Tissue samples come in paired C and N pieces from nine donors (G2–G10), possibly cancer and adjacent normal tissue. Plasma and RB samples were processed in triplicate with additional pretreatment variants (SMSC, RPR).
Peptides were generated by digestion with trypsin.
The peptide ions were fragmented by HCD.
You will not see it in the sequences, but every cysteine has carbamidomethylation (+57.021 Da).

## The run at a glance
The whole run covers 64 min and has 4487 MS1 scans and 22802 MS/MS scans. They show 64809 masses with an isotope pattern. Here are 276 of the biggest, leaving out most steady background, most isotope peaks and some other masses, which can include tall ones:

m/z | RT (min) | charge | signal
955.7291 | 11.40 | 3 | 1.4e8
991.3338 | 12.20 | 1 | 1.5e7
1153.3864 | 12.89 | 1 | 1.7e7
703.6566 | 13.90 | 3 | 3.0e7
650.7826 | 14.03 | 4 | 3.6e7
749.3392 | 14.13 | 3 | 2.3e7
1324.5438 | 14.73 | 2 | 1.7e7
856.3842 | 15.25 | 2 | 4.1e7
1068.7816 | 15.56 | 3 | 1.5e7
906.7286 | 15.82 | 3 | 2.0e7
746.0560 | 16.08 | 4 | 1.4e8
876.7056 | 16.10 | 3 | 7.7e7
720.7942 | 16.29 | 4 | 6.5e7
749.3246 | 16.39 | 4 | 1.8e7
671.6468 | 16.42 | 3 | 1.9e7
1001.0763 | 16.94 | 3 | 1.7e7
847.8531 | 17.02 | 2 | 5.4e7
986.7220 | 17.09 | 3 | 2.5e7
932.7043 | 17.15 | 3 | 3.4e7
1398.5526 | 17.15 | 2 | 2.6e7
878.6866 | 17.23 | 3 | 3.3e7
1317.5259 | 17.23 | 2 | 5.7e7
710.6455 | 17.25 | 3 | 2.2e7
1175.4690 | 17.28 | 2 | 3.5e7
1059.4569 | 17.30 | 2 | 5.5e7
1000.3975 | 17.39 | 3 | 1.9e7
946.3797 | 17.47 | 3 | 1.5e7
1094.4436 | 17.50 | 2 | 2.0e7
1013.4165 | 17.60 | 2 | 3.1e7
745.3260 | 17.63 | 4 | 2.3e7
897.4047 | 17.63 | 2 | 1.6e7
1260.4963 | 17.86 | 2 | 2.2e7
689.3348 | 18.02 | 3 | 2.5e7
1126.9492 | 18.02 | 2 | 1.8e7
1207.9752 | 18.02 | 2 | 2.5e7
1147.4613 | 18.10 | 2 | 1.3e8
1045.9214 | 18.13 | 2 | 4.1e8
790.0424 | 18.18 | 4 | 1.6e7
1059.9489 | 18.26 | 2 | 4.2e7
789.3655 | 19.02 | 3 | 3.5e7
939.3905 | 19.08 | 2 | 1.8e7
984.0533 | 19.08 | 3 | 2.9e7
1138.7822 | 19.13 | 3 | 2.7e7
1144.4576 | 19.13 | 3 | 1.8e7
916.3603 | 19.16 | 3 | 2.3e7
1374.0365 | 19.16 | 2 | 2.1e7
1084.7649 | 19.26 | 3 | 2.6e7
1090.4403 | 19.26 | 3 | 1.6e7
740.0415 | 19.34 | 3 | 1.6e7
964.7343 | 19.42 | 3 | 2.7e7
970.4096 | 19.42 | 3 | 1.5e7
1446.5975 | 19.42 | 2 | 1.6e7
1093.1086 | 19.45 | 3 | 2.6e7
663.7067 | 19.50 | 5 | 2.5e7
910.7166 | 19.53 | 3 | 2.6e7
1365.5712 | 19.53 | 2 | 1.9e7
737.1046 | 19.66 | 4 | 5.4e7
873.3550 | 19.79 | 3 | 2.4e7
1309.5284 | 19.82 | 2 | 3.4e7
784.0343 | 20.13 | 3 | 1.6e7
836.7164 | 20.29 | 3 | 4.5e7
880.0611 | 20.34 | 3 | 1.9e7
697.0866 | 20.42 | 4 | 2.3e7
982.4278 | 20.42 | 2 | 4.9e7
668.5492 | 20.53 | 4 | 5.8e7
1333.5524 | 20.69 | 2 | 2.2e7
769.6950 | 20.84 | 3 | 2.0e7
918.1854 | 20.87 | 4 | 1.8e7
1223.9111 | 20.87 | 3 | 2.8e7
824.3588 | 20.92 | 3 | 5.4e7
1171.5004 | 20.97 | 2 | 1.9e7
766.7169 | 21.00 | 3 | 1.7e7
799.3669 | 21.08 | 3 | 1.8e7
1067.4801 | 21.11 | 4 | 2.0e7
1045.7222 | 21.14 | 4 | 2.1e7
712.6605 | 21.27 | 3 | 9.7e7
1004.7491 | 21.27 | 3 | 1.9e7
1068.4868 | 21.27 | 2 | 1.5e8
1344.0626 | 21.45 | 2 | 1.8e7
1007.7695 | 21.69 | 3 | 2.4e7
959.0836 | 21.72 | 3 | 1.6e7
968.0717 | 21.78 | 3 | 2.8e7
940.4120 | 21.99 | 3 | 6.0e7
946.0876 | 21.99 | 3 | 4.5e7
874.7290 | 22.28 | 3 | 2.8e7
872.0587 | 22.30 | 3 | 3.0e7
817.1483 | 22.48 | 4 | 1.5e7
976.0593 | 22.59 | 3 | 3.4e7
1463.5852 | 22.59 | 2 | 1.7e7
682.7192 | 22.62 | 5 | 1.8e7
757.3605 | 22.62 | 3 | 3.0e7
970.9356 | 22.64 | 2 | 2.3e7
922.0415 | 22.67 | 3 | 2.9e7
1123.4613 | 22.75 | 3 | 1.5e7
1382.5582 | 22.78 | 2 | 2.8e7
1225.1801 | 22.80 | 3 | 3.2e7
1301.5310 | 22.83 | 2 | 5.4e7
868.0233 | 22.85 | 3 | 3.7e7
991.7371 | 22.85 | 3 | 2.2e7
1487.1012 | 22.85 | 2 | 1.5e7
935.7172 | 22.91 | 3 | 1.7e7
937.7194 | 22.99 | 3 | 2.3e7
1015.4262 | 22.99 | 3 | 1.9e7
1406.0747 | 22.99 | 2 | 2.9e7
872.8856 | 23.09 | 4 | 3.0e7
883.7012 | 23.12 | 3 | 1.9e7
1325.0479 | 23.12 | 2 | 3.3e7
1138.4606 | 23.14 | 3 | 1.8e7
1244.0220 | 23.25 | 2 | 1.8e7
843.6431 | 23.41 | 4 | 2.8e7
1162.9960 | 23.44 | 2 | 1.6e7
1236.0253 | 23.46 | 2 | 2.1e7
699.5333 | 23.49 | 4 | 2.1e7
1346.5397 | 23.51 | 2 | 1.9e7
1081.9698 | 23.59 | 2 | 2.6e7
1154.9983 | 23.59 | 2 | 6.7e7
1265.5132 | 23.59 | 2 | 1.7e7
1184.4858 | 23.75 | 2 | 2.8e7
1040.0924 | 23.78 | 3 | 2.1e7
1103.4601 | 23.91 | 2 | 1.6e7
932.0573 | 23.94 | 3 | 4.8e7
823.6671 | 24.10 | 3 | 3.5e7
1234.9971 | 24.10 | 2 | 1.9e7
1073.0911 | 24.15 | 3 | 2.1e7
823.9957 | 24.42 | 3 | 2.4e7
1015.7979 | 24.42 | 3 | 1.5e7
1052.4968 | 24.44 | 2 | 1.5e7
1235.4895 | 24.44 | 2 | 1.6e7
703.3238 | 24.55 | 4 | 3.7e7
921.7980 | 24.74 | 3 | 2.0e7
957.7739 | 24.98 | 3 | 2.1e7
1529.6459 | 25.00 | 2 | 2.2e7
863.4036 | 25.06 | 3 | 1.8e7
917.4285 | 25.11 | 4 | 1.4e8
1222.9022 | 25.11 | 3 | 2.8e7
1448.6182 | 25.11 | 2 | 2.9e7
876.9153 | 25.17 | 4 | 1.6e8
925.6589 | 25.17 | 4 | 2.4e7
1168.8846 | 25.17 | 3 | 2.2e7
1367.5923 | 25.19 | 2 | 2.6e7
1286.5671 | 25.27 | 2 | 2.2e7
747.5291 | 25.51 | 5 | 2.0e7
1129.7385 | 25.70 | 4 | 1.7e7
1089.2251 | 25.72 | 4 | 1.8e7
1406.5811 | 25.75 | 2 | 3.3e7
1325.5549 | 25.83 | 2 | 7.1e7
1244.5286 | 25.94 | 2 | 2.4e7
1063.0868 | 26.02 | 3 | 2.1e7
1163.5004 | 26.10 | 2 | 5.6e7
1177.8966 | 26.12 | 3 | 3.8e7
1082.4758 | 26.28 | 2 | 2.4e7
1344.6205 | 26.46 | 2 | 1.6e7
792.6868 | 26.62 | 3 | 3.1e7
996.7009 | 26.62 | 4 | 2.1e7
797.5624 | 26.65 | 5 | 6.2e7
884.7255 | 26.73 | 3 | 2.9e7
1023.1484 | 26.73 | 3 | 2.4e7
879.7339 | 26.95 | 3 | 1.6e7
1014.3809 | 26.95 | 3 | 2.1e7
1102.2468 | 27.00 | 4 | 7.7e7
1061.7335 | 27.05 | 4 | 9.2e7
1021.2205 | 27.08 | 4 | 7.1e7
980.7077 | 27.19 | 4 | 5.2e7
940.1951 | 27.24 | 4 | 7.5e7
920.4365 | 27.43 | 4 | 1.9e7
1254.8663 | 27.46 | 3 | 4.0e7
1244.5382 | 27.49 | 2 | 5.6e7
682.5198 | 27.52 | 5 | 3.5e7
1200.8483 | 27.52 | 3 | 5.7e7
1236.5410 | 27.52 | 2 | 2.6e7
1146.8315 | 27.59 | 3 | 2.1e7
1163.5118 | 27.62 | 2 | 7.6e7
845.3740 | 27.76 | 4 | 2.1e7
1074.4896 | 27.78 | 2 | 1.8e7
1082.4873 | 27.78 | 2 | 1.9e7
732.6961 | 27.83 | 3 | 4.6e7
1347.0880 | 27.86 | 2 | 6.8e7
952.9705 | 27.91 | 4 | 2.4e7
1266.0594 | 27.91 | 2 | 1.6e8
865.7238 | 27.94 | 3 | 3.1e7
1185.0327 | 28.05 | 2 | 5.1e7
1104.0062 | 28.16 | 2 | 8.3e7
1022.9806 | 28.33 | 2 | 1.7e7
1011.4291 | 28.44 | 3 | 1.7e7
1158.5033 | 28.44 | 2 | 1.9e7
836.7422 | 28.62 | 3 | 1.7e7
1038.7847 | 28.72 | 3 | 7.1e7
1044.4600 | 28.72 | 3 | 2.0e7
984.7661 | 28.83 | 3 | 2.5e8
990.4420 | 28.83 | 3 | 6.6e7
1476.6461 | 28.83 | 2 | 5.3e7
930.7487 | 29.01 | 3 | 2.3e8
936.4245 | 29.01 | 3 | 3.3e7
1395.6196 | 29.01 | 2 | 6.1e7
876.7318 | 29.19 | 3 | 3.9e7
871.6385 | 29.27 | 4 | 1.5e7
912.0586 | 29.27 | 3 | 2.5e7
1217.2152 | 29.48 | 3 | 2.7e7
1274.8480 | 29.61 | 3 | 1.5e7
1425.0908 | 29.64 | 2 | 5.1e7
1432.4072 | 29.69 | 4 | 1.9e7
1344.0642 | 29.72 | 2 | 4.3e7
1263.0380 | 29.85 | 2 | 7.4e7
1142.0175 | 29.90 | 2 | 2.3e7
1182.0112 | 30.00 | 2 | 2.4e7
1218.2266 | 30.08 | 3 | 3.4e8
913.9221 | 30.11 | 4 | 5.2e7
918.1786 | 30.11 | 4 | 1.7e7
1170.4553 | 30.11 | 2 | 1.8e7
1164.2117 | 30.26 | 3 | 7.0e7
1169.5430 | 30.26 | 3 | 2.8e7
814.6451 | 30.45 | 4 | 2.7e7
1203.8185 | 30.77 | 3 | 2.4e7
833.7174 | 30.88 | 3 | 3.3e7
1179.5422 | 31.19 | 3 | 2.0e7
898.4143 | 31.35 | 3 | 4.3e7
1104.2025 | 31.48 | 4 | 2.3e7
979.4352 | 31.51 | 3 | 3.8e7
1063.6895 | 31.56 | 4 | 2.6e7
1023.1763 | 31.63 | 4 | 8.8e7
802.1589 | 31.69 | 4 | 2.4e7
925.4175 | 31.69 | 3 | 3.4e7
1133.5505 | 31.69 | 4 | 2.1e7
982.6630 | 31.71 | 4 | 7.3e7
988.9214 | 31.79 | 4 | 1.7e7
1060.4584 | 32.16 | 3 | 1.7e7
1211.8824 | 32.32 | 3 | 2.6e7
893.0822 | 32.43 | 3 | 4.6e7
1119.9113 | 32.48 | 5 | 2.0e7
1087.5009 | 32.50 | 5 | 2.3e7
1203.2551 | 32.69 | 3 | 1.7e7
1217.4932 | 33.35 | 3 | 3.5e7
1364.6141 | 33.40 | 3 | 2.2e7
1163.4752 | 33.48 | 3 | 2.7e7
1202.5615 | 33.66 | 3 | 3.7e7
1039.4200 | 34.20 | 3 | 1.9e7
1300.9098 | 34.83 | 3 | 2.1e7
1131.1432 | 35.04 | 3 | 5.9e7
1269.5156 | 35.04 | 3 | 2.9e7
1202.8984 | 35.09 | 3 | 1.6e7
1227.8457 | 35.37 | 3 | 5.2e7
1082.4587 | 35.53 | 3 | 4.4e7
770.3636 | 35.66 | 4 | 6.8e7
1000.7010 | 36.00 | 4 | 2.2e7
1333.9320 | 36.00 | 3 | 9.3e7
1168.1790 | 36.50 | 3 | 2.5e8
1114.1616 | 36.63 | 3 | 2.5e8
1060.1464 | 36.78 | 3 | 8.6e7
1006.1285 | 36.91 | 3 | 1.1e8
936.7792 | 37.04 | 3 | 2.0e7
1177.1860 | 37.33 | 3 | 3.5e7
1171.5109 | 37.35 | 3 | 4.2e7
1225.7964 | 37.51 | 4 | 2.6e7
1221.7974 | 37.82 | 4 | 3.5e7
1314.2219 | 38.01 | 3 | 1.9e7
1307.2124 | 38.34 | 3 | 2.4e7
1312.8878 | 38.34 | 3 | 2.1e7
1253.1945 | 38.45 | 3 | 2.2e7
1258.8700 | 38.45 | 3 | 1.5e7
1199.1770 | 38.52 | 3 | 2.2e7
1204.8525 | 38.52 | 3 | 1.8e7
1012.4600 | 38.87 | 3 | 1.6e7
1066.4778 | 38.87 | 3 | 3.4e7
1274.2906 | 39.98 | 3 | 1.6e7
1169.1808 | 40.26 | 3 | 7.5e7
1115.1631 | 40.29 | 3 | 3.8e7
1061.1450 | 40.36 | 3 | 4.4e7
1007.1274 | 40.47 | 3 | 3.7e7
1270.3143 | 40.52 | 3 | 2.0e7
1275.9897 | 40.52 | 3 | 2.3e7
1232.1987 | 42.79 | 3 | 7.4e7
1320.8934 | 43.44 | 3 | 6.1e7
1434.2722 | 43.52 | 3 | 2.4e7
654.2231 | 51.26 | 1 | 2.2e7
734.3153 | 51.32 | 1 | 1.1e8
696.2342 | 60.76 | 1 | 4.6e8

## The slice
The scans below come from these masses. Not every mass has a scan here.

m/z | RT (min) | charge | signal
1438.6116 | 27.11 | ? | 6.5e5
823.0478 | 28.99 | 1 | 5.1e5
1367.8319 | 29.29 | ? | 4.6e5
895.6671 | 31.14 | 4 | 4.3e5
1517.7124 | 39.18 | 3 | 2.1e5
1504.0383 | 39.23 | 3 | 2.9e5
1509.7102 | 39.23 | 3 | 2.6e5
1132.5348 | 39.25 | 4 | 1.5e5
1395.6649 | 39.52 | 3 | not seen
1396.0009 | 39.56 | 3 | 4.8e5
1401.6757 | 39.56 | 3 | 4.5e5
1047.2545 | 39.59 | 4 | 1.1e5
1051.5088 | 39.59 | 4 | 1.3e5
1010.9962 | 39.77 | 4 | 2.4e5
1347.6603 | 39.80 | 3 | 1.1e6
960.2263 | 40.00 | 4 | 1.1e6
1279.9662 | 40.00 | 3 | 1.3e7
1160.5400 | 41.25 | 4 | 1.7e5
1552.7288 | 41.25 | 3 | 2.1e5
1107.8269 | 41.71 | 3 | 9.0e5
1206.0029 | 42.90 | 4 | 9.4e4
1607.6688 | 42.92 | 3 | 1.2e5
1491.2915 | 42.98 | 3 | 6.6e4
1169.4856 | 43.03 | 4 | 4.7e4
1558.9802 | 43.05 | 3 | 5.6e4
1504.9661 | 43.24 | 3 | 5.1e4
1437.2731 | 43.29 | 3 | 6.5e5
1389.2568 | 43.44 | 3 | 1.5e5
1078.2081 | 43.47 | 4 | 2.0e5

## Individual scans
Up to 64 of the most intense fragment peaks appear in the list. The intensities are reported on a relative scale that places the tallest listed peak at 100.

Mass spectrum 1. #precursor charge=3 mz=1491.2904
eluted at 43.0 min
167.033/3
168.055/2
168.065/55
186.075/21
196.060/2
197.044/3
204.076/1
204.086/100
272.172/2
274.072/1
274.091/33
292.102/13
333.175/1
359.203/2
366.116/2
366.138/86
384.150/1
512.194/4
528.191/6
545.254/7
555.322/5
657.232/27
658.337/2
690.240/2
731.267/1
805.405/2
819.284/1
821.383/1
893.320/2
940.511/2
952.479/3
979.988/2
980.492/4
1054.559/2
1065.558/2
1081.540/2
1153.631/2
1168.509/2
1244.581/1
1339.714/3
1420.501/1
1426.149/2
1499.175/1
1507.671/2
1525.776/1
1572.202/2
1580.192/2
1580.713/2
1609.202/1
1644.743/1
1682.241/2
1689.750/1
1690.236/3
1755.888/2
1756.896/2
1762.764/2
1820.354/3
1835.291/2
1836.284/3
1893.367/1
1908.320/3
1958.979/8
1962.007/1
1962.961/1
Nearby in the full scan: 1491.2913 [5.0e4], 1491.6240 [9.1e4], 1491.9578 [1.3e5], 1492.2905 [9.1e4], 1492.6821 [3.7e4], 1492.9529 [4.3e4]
Peaks accounted for: 204.086 HexNAc oxonium, 366.138 HexHexNAc oxonium, 168.065 HexNAc-2H2O oxonium, 274.091 NeuAc-H2O oxonium, 657.232 HexHexNAcNeuAc oxonium, 186.075 HexNAc-H2O oxonium, 292.102 NeuAc oxonium, 1958.979 Y1, 545.254 y5, 528.191 Hex2HexNAc oxonium, 512.194 HexHexNAcFuc oxonium, 980.492 Y1^2+i, 952.479 y8, 1756.896 Y0+i, 658.337 y6, 1065.558 y9, 1755.888 Y0, 979.988 Y1^2, 805.405 y7, 1081.540 b10-17, 333.175 y3
Possible peptides:
1. YLGN[Glycan:HexNAc5Hex6Fuc1NeuAc2]ATAIFFLPDEGK - 0.90

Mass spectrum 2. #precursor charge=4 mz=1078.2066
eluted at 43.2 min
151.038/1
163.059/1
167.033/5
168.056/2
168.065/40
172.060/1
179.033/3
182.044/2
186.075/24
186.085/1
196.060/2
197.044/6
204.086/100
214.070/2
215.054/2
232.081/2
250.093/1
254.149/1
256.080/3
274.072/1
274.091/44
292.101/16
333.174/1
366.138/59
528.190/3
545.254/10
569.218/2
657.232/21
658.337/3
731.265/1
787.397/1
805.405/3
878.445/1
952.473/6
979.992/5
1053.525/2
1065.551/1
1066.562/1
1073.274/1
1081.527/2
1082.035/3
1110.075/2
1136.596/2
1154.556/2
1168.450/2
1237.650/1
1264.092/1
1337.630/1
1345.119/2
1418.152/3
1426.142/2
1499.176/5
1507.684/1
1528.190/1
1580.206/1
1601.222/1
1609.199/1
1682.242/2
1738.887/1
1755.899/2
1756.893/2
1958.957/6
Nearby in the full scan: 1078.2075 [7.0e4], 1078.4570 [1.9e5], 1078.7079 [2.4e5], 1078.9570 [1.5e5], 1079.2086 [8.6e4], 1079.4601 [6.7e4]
Peaks accounted for: 204.086 HexNAc oxonium, 366.138 HexHexNAc oxonium, 274.091 NeuAc-H2O oxonium, 168.065 HexNAc-2H2O oxonium, 186.075 HexNAc-H2O oxonium, 657.232 HexHexNAcNeuAc oxonium, 292.101 NeuAc oxonium, 545.254 y5, 1958.957 Y1, 952.473 y8, 979.992 Y1^2, 658.337 y6, 528.190 Hex2HexNAc oxonium, 805.405 y7, 1756.893 Y0+i, 1755.899 Y0, 1154.556 Y2+Fuc^2, 1081.527 b10-17, 1136.596 y10, 787.397 b8-17, 1066.562 y9+i, 186.085 int. NA, 1237.650 y11, 878.445 Y0^2, 333.174 y3, 1065.551 y9
Possible peptides:
1. YLGNATAIFFLPDEGK carrying about 2554 Da of N-glycan of unsettled composition - 0.90

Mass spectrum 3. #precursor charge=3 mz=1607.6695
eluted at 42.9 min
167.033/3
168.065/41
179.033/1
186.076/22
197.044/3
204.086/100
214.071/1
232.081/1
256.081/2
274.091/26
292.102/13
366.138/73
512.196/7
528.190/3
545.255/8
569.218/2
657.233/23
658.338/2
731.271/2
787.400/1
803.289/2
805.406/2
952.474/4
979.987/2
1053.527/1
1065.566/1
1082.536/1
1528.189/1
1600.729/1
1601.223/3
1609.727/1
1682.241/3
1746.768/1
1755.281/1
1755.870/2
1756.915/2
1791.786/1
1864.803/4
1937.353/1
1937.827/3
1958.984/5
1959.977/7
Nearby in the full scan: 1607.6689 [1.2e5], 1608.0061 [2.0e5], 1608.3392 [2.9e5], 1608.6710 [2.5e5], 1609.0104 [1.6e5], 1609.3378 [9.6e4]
Peaks accounted for: no assignments
Possible peptides: unknown

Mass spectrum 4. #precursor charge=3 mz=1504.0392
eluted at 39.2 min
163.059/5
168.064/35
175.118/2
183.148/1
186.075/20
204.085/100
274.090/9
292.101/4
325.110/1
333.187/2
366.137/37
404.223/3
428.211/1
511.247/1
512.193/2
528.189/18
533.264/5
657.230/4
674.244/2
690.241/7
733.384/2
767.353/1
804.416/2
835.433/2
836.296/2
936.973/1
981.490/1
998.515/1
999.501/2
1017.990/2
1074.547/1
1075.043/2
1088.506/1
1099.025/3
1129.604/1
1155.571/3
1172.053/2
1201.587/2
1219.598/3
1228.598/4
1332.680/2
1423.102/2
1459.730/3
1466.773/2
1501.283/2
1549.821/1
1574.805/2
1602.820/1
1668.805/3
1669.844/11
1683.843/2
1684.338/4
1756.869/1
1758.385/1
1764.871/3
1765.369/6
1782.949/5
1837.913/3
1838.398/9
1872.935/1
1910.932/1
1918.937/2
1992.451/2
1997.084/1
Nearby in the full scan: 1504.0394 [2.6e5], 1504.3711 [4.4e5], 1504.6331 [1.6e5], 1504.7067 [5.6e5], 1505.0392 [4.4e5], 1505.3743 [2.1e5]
Peaks accounted for: no assignments
Possible peptides: unknown

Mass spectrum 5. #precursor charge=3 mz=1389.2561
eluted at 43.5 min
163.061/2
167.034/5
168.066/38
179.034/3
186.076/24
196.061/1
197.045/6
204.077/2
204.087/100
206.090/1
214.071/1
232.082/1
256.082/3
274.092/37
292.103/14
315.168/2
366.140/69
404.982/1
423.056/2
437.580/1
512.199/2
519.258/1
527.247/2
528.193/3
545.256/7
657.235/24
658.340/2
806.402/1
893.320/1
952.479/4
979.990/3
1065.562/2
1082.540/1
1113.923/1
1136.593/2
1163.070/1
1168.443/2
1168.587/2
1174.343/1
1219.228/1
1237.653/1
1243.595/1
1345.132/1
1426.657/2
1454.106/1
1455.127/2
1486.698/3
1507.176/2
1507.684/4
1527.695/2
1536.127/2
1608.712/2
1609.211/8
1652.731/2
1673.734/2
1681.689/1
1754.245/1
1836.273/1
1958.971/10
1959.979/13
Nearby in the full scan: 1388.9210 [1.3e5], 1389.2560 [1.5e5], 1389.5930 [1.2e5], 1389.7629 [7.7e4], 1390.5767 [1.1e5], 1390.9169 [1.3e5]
Peaks accounted for: 204.087 HexNAc oxonium, 366.140 HexHexNAc oxonium, 168.066 HexNAc-2H2O oxonium, 274.092 NeuAc-H2O oxonium, 657.235 HexHexNAcNeuAc oxonium, 186.076 HexNAc-H2O oxonium, 292.103 NeuAc oxonium, 1959.979 Y1+i, 1958.971 Y1, 545.256 y5, 952.479 y8, 528.193 Hex2HexNAc oxonium, 979.990 Y1^2, 315.168 y3-18, 1065.562 y9, 512.199 HexHexNAcFuc oxonium, 1136.593 y10, 527.247 y5-18, 658.340 y6, 519.258 b5, 1243.595 Y4^2, 1237.653 y11
Possible peptides:
1. YLGNATAIFFLPDEGK carrying about 2409 Da of N-glycan of unsettled composition, taking the precursor as the M+1 isotope peak - 0.90

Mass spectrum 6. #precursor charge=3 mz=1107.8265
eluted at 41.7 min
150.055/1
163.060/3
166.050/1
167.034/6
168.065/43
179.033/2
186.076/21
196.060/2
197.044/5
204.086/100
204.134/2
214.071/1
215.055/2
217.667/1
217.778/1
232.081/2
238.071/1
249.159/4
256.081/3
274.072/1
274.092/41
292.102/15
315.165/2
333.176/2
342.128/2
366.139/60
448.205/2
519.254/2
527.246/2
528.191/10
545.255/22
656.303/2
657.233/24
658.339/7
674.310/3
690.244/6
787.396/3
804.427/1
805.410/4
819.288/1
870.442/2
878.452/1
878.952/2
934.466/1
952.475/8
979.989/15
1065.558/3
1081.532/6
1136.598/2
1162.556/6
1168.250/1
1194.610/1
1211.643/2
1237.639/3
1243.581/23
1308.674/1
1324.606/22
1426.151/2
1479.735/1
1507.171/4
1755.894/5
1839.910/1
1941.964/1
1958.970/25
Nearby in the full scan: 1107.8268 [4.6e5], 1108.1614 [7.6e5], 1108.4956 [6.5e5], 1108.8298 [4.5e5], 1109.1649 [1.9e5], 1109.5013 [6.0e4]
Peaks accounted for: 204.086 HexNAc oxonium, 366.139 HexHexNAc oxonium, 168.065 HexNAc-2H2O oxonium, 1958.970 Y1, 1243.581 Y4^2, 1324.606 Y5^2, 545.255 y5, 186.076 HexNAc-H2O oxonium, 979.989 Y1^2, 528.191 Hex2HexNAc oxonium, 952.475 y8, 658.339 y6, 1162.556 Y3^2, 1081.532 b10-17, 1755.894 Y0, 805.410 y7, 249.159 a2, 1237.639 y11, 1065.558 y9, 787.396 b8-17, 674.310 b7-17, 333.176 y3, 1136.598 y10, 315.165 y3-18, 878.952 Y0^2+i, 527.246 y5-18, 204.134 y2, 1211.643 b11, 519.254 b5, 342.128 int. PDE, 448.205 y4, 934.466 b9-17, 878.452 Y0^2, 804.427 b8, 1194.610 b11-17, 1479.735 y14
Possible peptides:
1. YLGNATAIFFLPDEGK, glycosylated (about 1566 Da of glycan, composition uncertain) - 0.90

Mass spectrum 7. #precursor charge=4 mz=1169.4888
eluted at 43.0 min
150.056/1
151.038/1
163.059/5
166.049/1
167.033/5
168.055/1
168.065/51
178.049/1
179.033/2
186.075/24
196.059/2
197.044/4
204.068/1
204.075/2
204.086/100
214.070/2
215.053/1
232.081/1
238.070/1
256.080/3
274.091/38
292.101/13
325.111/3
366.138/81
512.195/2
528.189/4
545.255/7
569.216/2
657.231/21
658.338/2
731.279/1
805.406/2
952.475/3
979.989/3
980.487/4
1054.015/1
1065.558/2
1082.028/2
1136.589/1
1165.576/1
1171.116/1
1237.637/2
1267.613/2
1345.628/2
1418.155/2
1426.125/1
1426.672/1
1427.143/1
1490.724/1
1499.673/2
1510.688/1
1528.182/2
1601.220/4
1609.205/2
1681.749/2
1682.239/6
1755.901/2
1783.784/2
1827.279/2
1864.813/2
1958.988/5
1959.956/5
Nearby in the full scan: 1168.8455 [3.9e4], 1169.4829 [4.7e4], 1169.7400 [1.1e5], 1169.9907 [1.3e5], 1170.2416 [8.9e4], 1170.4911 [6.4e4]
Peaks accounted for: 204.086 HexNAc oxonium, 366.138 HexHexNAc oxonium, 168.065 HexNAc-2H2O oxonium, 274.091 NeuAc-H2O oxonium, 186.075 HexNAc-H2O oxonium, 657.231 HexHexNAcNeuAc oxonium, 292.101 NeuAc oxonium, 545.255 y5, 528.189 Hex2HexNAc oxonium, 980.487 Y1^2+i, 952.475 y8, 979.989 Y1^2, 658.338 y6, 512.195 HexHexNAcFuc oxonium, 1237.637 y11, 1755.901 Y0, 1065.558 y9, 805.406 y7, 1136.589 y10
Possible peptides:
1. YLGN[Glycan:HexNAc6Hex6Fuc1NeuAc2]ATAIFFLPDEGK - 0.90

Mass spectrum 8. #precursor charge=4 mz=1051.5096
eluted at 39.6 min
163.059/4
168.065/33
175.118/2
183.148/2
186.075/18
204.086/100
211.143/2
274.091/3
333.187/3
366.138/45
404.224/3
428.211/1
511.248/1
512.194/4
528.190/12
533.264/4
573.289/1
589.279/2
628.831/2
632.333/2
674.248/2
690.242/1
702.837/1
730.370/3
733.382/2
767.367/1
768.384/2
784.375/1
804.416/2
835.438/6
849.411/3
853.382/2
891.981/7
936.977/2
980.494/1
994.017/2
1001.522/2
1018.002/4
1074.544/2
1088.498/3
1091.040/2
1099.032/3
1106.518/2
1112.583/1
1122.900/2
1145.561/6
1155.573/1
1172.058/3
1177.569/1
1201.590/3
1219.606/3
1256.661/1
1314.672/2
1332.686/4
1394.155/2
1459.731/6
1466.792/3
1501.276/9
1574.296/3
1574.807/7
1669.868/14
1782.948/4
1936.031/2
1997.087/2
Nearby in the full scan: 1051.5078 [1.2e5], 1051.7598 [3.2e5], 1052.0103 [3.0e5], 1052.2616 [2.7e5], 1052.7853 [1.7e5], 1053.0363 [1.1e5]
Peaks accounted for: 204.086 HexNAc oxonium, 366.138 HexHexNAc oxonium, 168.065 HexNAc-2H2O oxonium, 186.075 HexNAc-H2O oxonium, 528.190 Hex2HexNAc oxonium, 1501.276 Y2^2, 1574.807 Y2+Fuc^2+i, 512.194 HexHexNAcFuc oxonium, 533.264 y5, 1574.296 Y2+Fuc^2, 404.224 y4, 333.187 y3, 1466.792 y14, 183.148 int. LP-28, 733.382 y7, 804.416 y8, 175.118 y1, 211.143 int. LP, 632.333 y6, 628.831 y12^2, 1112.583 b11-17, 511.248 b5-18, 784.375 b8-18, 1256.661 y12, 428.211 b4
Possible peptides:
1. EANLTSSVTILPLPLQNATVEAGTR plus an N-glycan near 1607 Da; its composition is open, taking the precursor as the M+1 isotope peak - 0.90

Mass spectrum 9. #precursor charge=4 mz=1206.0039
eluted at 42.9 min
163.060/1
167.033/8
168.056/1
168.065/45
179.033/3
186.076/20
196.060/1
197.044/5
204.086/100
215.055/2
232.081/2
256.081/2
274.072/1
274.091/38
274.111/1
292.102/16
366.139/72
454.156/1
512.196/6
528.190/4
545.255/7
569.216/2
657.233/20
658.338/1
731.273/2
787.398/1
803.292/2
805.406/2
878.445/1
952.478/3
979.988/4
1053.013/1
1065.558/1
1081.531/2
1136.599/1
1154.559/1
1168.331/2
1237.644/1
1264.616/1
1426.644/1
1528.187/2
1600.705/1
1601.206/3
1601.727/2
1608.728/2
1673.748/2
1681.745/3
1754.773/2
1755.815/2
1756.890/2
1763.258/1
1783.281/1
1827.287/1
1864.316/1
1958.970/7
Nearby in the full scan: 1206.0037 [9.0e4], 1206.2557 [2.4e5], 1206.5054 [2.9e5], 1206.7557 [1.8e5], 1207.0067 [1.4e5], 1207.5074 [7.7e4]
Peaks accounted for: 204.086 HexNAc oxonium, 366.139 HexHexNAc oxonium, 168.065 HexNAc-2H2O oxonium, 274.091 NeuAc-H2O oxonium, 186.076 HexNAc-H2O oxonium, 657.233 HexHexNAcNeuAc oxonium, 292.102 NeuAc oxonium, 1958.970 Y1, 545.255 y5, 512.196 HexHexNAcFuc oxonium, 979.988 Y1^2, 528.190 Hex2HexNAc oxonium, 952.478 y8, 1081.531 b10-17, 805.406 y7, 1053.013 Y1+Fuc^2, 1136.599 y10, 787.398 b8-17, 658.338 y6, 1065.558 y9, 878.445 Y0^2, 1237.644 y11, 1154.559 Y2+Fuc^2
Possible peptides:
1. YLGNATAIFFLPDEGK, glycosylated (about 3065 Da of glycan, composition uncertain) - 0.90

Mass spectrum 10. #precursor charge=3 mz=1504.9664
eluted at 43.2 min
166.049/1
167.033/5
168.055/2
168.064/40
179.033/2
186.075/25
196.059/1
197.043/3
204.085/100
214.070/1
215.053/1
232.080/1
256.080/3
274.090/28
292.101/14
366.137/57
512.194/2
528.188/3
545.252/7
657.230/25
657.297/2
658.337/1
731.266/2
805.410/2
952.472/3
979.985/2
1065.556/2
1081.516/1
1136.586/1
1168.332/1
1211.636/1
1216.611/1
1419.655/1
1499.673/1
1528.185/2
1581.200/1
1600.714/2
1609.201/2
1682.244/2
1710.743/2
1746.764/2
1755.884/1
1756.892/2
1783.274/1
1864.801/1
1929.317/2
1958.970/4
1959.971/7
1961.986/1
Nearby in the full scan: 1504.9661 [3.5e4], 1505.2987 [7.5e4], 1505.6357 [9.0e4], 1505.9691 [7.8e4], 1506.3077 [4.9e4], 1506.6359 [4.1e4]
Peaks accounted for: 204.085 HexNAc oxonium, 366.137 HexHexNAc oxonium, 168.064 HexNAc-2H2O oxonium, 274.090 NeuAc-H2O oxonium, 186.075 HexNAc-H2O oxonium, 657.230 HexHexNAcNeuAc oxonium, 292.101 NeuAc oxonium, 1959.971 Y1+i, 545.252 y5, 1958.970 Y1, 952.472 y8, 528.188 Hex2HexNAc oxonium, 805.410 y7, 512.194 HexHexNAcFuc oxonium, 1756.892 Y0+i, 979.985 Y1^2, 1065.556 y9, 1081.516 b10-17, 658.337 y6, 1755.884 Y0, 1136.586 y10, 1211.636 b11
Possible peptides:
1. YLGN[Glycan:HexNAc6Hex5Fuc1NeuAc2]ATAIFFLPDEGK - 0.90

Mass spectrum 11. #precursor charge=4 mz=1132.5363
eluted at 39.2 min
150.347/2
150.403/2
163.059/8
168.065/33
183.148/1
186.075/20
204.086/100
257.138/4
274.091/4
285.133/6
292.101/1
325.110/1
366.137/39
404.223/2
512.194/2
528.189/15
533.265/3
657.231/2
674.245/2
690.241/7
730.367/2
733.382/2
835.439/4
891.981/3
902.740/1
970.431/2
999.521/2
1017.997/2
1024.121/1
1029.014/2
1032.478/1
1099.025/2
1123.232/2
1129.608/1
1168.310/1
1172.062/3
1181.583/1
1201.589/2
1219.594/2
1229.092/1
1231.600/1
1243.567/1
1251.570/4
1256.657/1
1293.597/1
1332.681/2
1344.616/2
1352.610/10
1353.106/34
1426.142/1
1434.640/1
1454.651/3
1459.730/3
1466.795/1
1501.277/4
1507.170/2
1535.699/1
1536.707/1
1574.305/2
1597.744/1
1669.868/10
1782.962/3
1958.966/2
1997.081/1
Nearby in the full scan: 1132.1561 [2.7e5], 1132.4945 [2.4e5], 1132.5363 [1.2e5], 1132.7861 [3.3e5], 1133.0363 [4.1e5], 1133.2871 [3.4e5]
Peaks accounted for: 204.086 HexNAc oxonium, 366.137 HexHexNAc oxonium, 168.065 HexNAc-2H2O oxonium, 186.075 HexNAc-H2O oxonium, 528.189 Hex2HexNAc oxonium, 1501.277 Y2^2, 533.265 y5, 1574.305 Y2+Fuc^2, 404.223 y4, 733.382 y7, 512.194 HexHexNAcFuc oxonium, 1129.608 b11, 1466.795 y14, 1256.657 y12
Possible peptides:
1. EANLTSSVTILPLPLQNATVEAGTR carrying about 1931 Da of N-glycan of unsettled composition, taking the precursor as the M+1 isotope peak - 0.90

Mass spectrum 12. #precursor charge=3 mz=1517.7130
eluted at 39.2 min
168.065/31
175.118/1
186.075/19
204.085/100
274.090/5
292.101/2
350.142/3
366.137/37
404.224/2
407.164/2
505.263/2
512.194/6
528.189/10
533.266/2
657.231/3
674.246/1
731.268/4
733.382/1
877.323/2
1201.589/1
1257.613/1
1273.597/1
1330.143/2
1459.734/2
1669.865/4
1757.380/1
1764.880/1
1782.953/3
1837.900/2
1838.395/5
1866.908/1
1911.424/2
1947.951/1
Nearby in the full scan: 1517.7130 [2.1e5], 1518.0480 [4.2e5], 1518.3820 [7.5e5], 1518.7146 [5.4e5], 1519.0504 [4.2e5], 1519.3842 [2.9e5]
Peaks accounted for: no assignments
Possible peptides: not identified

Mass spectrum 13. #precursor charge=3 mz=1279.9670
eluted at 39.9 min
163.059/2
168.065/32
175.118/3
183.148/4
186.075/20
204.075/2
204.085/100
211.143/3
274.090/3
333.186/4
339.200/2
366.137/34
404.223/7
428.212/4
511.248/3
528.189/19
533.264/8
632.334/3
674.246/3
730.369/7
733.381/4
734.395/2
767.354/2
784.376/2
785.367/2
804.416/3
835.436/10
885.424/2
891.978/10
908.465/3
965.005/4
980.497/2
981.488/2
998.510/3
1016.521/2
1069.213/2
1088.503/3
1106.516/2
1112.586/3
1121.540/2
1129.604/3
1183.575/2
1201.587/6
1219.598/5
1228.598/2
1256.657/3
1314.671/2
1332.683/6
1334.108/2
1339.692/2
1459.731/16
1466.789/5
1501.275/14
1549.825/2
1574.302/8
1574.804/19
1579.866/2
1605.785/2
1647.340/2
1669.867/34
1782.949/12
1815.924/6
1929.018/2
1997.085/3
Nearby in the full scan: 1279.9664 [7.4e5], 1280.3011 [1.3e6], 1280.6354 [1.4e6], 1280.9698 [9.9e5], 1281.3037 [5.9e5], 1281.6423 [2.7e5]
Peaks accounted for: 204.085 HexNAc oxonium, 366.137 HexHexNAc oxonium, 168.065 HexNAc-2H2O oxonium, 186.075 HexNAc-H2O oxonium, 1574.804 Y2+Fuc^2+i, 528.189 Hex2HexNAc oxonium, 1501.275 Y2^2, 1574.302 Y2+Fuc^2, 533.264 y5, 404.223 y4, 1466.789 y14, 183.148 int. LP-28, 333.186 y3, 733.381 y7, 428.212 b4, 1129.604 b11, 998.510 b10-18, 804.416 y8, 1256.657 y12, 211.143 int. LP, 1112.586 b11-17, 175.118 y1, 511.248 b5-18, 632.334 y6, 1016.521 b10, 785.367 b8-17, 885.424 b9-18, 339.200 int. PLQ, 784.376 b8-18, 1579.866 y15
Possible peptides:
1. EANLTSSVTILPLPLQNATVEAGTR carrying about 1241 Da of N-glycan of unsettled composition, taking the precursor as the M+1 isotope peak - 0.90

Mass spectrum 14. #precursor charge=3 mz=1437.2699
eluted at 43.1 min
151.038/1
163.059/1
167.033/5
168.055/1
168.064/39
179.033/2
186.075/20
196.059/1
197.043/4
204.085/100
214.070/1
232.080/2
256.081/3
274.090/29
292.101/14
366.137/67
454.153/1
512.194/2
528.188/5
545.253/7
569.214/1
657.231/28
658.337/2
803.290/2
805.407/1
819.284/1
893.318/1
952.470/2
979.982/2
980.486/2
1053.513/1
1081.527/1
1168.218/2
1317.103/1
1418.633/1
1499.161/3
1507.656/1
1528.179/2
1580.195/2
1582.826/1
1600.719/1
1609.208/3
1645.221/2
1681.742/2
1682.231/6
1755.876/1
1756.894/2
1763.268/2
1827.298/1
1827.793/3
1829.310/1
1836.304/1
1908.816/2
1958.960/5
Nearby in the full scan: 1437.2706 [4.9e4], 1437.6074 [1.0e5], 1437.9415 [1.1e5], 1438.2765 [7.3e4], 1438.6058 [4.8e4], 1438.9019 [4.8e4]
Peaks accounted for: 204.085 HexNAc oxonium, 366.137 HexHexNAc oxonium, 168.064 HexNAc-2H2O oxonium, 274.090 NeuAc-H2O oxonium, 657.231 HexHexNAcNeuAc oxonium, 186.075 HexNAc-H2O oxonium, 292.101 NeuAc oxonium, 545.253 y5, 1958.960 Y1, 528.188 Hex2HexNAc oxonium, 980.486 Y1^2+i, 952.470 y8, 512.194 HexHexNAcFuc oxonium, 658.337 y6, 1756.894 Y0+i, 979.982 Y1^2, 805.407 y7, 1755.876 Y0, 1081.527 b10-17
Possible peptides:
1. YLGN[Glycan:HexNAc5Hex5Fuc1NeuAc2]ATAIFFLPDEGK - 0.90

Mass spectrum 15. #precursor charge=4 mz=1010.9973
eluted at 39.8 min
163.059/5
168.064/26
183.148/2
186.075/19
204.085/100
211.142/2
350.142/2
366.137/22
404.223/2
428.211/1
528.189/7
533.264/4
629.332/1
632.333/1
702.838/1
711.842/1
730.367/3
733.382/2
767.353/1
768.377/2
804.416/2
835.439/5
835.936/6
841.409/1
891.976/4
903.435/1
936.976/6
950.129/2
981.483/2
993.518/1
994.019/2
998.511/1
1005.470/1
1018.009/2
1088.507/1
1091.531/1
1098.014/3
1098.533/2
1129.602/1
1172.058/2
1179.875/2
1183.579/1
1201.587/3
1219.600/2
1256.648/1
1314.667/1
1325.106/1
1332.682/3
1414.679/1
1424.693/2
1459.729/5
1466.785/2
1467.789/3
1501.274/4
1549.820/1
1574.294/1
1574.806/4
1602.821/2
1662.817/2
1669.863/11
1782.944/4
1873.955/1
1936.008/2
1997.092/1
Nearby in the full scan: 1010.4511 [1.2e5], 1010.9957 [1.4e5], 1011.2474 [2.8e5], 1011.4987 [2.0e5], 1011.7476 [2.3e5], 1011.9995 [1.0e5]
Peaks accounted for: 204.085 HexNAc oxonium, 168.064 HexNAc-2H2O oxonium, 366.137 HexHexNAc oxonium, 186.075 HexNAc-H2O oxonium, 528.189 Hex2HexNAc oxonium, 533.264 y5, 1501.274 Y2^2, 1574.806 Y2+Fuc^2+i, 1467.789 y14+i, 1466.785 y14, 733.382 y7, 404.223 y4, 183.148 int. LP-28, 804.416 y8, 211.142 int. LP, 1256.648 y12, 1574.294 Y2+Fuc^2, 1129.602 b11, 998.511 b10-18, 903.435 b9, 428.211 b4, 632.333 y6
Possible peptides:
1. EANLTSSVTILPLPLQNATVEAGTR with an N-glycan of about 1445 Da, composition not settled, taking the precursor as the M+1 isotope peak - 0.90

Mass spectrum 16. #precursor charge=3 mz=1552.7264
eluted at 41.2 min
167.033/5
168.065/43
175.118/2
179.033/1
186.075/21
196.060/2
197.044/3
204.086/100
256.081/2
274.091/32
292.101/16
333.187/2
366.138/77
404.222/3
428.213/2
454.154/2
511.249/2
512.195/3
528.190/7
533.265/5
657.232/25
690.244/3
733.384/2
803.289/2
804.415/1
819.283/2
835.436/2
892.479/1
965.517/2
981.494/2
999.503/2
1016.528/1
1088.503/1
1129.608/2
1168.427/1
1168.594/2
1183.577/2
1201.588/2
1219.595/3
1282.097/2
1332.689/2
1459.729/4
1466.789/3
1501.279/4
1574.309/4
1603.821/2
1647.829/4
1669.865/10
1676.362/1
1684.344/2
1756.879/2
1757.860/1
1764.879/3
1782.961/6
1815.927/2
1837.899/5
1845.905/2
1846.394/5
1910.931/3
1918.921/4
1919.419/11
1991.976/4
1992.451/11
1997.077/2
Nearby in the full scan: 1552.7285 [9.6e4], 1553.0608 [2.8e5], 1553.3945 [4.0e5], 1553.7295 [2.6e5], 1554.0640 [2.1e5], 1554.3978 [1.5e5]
Peaks accounted for: no assignments
Possible peptides: no peptide assigned

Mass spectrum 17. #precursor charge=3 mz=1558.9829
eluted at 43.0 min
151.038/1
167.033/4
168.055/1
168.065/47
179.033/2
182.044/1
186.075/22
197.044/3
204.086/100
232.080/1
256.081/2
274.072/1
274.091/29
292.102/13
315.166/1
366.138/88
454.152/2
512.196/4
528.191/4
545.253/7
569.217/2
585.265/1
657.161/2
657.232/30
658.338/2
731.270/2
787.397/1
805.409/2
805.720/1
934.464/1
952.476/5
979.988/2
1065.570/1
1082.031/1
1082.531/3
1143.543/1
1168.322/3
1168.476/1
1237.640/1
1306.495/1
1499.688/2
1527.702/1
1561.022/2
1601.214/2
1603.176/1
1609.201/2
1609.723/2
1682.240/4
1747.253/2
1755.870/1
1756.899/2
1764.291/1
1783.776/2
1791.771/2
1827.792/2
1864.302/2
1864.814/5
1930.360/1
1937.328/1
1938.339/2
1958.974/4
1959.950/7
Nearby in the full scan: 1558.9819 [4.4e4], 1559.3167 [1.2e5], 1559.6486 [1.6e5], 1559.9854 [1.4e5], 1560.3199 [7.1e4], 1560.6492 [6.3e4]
Peaks accounted for: 204.086 HexNAc oxonium, 366.138 HexHexNAc oxonium, 168.065 HexNAc-2H2O oxonium, 657.232 HexHexNAcNeuAc oxonium, 274.091 NeuAc-H2O oxonium, 186.075 HexNAc-H2O oxonium, 292.102 NeuAc oxonium, 545.253 y5, 952.476 y8, 1958.974 Y1, 528.191 Hex2HexNAc oxonium, 512.196 HexHexNAcFuc oxonium, 979.988 Y1^2, 805.409 y7, 658.338 y6, 1065.570 y9, 1755.870 Y0, 315.166 y3-18, 1237.640 y11, 934.464 b9-17, 787.397 b8-17
Possible peptides:
1. YLGN[Glycan:HexNAc6Hex6Fuc1NeuAc2]ATAIFFLPDEGK - 0.90

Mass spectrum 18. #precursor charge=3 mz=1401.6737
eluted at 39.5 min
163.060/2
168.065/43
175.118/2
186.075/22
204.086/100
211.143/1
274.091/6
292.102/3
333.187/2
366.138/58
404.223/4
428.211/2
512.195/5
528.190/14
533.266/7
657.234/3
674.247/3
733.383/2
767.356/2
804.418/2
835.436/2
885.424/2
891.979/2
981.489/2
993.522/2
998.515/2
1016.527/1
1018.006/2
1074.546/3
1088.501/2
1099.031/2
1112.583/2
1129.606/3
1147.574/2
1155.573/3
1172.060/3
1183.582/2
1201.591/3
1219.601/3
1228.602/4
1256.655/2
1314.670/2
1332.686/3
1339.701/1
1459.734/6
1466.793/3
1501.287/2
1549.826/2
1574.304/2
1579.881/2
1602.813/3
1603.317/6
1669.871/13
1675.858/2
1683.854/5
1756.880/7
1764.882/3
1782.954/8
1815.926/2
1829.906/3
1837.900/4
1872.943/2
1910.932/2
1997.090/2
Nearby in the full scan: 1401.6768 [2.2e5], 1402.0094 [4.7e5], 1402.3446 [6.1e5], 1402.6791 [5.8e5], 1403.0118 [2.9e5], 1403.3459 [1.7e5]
Peaks accounted for: 204.086 HexNAc oxonium, 366.138 HexHexNAc oxonium, 168.065 HexNAc-2H2O oxonium, 186.075 HexNAc-H2O oxonium, 528.190 Hex2HexNAc oxonium, 533.266 y5, 512.195 HexHexNAcFuc oxonium, 404.223 y4, 1466.793 y14, 1129.606 b11, 333.187 y3, 733.383 y7, 998.515 b10-18, 1579.881 y15, 1574.304 Y2+Fuc^2, 1501.287 Y2^2, 804.418 y8, 1112.583 b11-17, 428.211 b4, 1256.655 y12, 175.118 y1, 885.424 b9-18, 211.143 int. LP, 1016.527 b10
Possible peptides:
1. EANLTSSVTILPLPLQNATVEAGTR carrying about 1607 Da of N-glycan of unsettled composition, taking the precursor as the M+1 isotope peak - 0.90

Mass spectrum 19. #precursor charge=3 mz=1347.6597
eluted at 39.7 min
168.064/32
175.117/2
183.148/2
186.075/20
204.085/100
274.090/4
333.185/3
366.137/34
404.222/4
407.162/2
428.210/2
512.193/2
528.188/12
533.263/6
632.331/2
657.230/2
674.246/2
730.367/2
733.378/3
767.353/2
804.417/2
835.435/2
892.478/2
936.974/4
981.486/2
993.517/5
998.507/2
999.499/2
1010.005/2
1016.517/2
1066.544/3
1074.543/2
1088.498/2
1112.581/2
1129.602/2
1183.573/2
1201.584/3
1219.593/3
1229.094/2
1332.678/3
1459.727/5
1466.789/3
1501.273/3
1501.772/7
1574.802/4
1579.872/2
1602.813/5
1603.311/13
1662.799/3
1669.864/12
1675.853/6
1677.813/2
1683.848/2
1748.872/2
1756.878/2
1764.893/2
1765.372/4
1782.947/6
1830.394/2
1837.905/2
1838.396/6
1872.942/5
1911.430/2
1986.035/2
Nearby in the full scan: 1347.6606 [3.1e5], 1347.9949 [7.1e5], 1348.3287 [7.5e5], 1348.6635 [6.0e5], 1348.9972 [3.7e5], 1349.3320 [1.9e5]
Peaks accounted for: no assignments
Possible peptides: no reliable match

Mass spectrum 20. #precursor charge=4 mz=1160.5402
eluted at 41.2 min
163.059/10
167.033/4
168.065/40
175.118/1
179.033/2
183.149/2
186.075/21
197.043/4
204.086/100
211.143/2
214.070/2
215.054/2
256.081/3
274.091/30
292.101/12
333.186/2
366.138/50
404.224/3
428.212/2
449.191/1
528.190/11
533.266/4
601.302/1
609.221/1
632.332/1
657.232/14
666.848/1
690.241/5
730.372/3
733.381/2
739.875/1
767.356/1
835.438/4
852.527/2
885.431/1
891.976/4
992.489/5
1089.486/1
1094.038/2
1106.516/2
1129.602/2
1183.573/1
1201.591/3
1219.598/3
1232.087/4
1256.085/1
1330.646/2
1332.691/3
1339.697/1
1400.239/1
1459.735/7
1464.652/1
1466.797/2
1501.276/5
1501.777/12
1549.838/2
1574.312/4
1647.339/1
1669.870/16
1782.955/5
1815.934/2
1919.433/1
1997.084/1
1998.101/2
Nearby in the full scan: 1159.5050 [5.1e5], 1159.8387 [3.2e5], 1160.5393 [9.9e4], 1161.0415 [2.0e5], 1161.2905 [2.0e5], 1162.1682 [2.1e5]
Peaks accounted for: no assignments
Possible peptides: unidentified

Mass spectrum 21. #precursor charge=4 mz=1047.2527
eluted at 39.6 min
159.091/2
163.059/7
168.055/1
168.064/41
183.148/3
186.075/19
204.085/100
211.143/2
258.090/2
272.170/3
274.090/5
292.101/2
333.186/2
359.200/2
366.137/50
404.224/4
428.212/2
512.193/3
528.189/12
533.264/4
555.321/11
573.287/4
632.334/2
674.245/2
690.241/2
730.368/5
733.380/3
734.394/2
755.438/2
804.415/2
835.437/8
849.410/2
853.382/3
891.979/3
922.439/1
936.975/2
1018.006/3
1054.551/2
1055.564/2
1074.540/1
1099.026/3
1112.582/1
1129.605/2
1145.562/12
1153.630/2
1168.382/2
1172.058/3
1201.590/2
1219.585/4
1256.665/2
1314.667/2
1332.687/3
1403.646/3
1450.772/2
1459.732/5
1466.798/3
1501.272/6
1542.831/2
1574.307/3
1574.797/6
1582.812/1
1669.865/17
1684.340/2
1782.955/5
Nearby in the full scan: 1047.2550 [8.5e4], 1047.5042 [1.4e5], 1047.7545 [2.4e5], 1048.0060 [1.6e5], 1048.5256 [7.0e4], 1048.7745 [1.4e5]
Peaks accounted for: 204.085 HexNAc oxonium, 366.137 HexHexNAc oxonium, 168.064 HexNAc-2H2O oxonium, 186.075 HexNAc-H2O oxonium, 528.189 Hex2HexNAc oxonium, 1501.272 Y2^2, 1574.797 Y2+Fuc^2+i, 533.264 y5, 404.224 y4, 1466.798 y14, 512.193 HexHexNAcFuc oxonium, 183.148 int. LP-28, 1574.307 Y2+Fuc^2, 733.380 y7, 333.186 y3, 1129.605 b11, 211.143 int. LP, 1256.665 y12, 804.415 y8, 428.212 b4, 632.334 y6, 1112.582 b11-17
Possible peptides:
1. EANLTSSVTILPLPLQNATVEAGTR with an N-glycan of about 1591 Da, composition not settled - 0.90

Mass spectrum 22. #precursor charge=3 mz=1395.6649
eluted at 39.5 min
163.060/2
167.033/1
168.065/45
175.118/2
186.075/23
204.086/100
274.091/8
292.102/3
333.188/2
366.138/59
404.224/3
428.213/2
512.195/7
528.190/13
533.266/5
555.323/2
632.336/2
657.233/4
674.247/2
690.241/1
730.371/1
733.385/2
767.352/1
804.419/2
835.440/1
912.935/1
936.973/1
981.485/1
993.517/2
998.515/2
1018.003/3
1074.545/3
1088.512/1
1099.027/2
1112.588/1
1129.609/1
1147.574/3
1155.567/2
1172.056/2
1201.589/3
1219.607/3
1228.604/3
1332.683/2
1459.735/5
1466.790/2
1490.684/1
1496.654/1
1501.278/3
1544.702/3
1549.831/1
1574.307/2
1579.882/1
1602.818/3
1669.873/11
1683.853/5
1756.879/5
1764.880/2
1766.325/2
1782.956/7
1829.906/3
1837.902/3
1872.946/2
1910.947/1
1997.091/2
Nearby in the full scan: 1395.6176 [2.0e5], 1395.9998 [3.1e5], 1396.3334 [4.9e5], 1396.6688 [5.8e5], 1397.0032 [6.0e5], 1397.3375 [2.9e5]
Peaks accounted for: no assignments
Possible peptides: no confident match

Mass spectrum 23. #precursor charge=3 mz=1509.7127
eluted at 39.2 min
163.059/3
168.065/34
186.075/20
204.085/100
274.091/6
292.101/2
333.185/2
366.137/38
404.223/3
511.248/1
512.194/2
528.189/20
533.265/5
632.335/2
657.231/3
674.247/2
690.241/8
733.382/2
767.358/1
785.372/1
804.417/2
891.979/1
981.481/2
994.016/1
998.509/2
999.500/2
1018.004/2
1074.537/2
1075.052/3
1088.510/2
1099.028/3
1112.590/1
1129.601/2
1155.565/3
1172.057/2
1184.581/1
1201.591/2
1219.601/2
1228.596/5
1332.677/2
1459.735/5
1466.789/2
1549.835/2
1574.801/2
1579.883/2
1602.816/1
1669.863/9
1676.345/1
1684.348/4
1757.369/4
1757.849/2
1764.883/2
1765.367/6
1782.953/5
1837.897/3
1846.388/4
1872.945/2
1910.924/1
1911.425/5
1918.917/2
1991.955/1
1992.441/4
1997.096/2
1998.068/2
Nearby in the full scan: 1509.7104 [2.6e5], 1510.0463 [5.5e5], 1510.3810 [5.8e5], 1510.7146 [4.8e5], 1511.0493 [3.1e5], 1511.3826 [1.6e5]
Peaks accounted for: no assignments
Possible peptides: not identified

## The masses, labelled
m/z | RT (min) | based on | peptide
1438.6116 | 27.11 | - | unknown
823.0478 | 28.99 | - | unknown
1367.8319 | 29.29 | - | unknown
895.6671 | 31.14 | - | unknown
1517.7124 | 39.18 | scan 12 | unknown
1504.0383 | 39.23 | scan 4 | unknown
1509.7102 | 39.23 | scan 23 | unknown
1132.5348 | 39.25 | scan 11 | EANLTSSVTILPLPLQNATVEAGTR with an N-glycan of about 1931 Da, composition not settled, taking the precursor as the M+1 isotope peak
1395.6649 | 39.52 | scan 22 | unknown
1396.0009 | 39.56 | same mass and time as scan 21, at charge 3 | EANLTSSVTILPLPLQNATVEAGTR, glycosylated (about 1591 Da of glycan, composition uncertain)
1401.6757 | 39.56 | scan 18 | EANLTSSVTILPLPLQNATVEAGTR carrying about 1607 Da of N-glycan of unsettled composition, taking the precursor as the M+1 isotope peak
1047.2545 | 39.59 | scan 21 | EANLTSSVTILPLPLQNATVEAGTR carrying about 1591 Da of N-glycan of unsettled composition
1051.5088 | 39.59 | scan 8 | EANLTSSVTILPLPLQNATVEAGTR with an N-glycan of about 1607 Da, composition not settled, taking the precursor as the M+1 isotope peak
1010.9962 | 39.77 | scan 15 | EANLTSSVTILPLPLQNATVEAGTR, glycosylated (about 1445 Da of glycan, composition uncertain), taking the precursor as the M+1 isotope peak
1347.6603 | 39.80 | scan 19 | unknown
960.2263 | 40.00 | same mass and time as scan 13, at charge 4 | EANLTSSVTILPLPLQNATVEAGTR plus an N-glycan near 1241 Da; its composition is open, taking the precursor as the M+1 isotope peak
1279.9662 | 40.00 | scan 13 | EANLTSSVTILPLPLQNATVEAGTR with an N-glycan of about 1241 Da, composition not settled, taking the precursor as the M+1 isotope peak
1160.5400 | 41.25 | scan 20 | unknown
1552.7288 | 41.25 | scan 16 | unknown
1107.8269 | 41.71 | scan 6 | YLGNATAIFFLPDEGK plus an N-glycan near 1566 Da; its composition is open
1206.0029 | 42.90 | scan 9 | YLGNATAIFFLPDEGK carrying about 3065 Da of N-glycan of unsettled composition
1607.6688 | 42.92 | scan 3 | unknown
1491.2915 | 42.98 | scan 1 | YLGN[Glycan:HexNAc5Hex6Fuc1NeuAc2]ATAIFFLPDEGK
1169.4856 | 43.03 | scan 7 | YLGN[Glycan:HexNAc6Hex6Fuc1NeuAc2]ATAIFFLPDEGK
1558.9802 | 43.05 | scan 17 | YLGN[Glycan:HexNAc6Hex6Fuc1NeuAc2]ATAIFFLPDEGK
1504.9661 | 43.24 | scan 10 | YLGN[Glycan:HexNAc6Hex5Fuc1NeuAc2]ATAIFFLPDEGK
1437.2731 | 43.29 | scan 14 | YLGN[Glycan:HexNAc5Hex5Fuc1NeuAc2]ATAIFFLPDEGK
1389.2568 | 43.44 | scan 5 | YLGNATAIFFLPDEGK plus an N-glycan near 2409 Da; its composition is open, taking the precursor as the M+1 isotope peak
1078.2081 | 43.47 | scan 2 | YLGNATAIFFLPDEGK plus an N-glycan near 2554 Da; its composition is open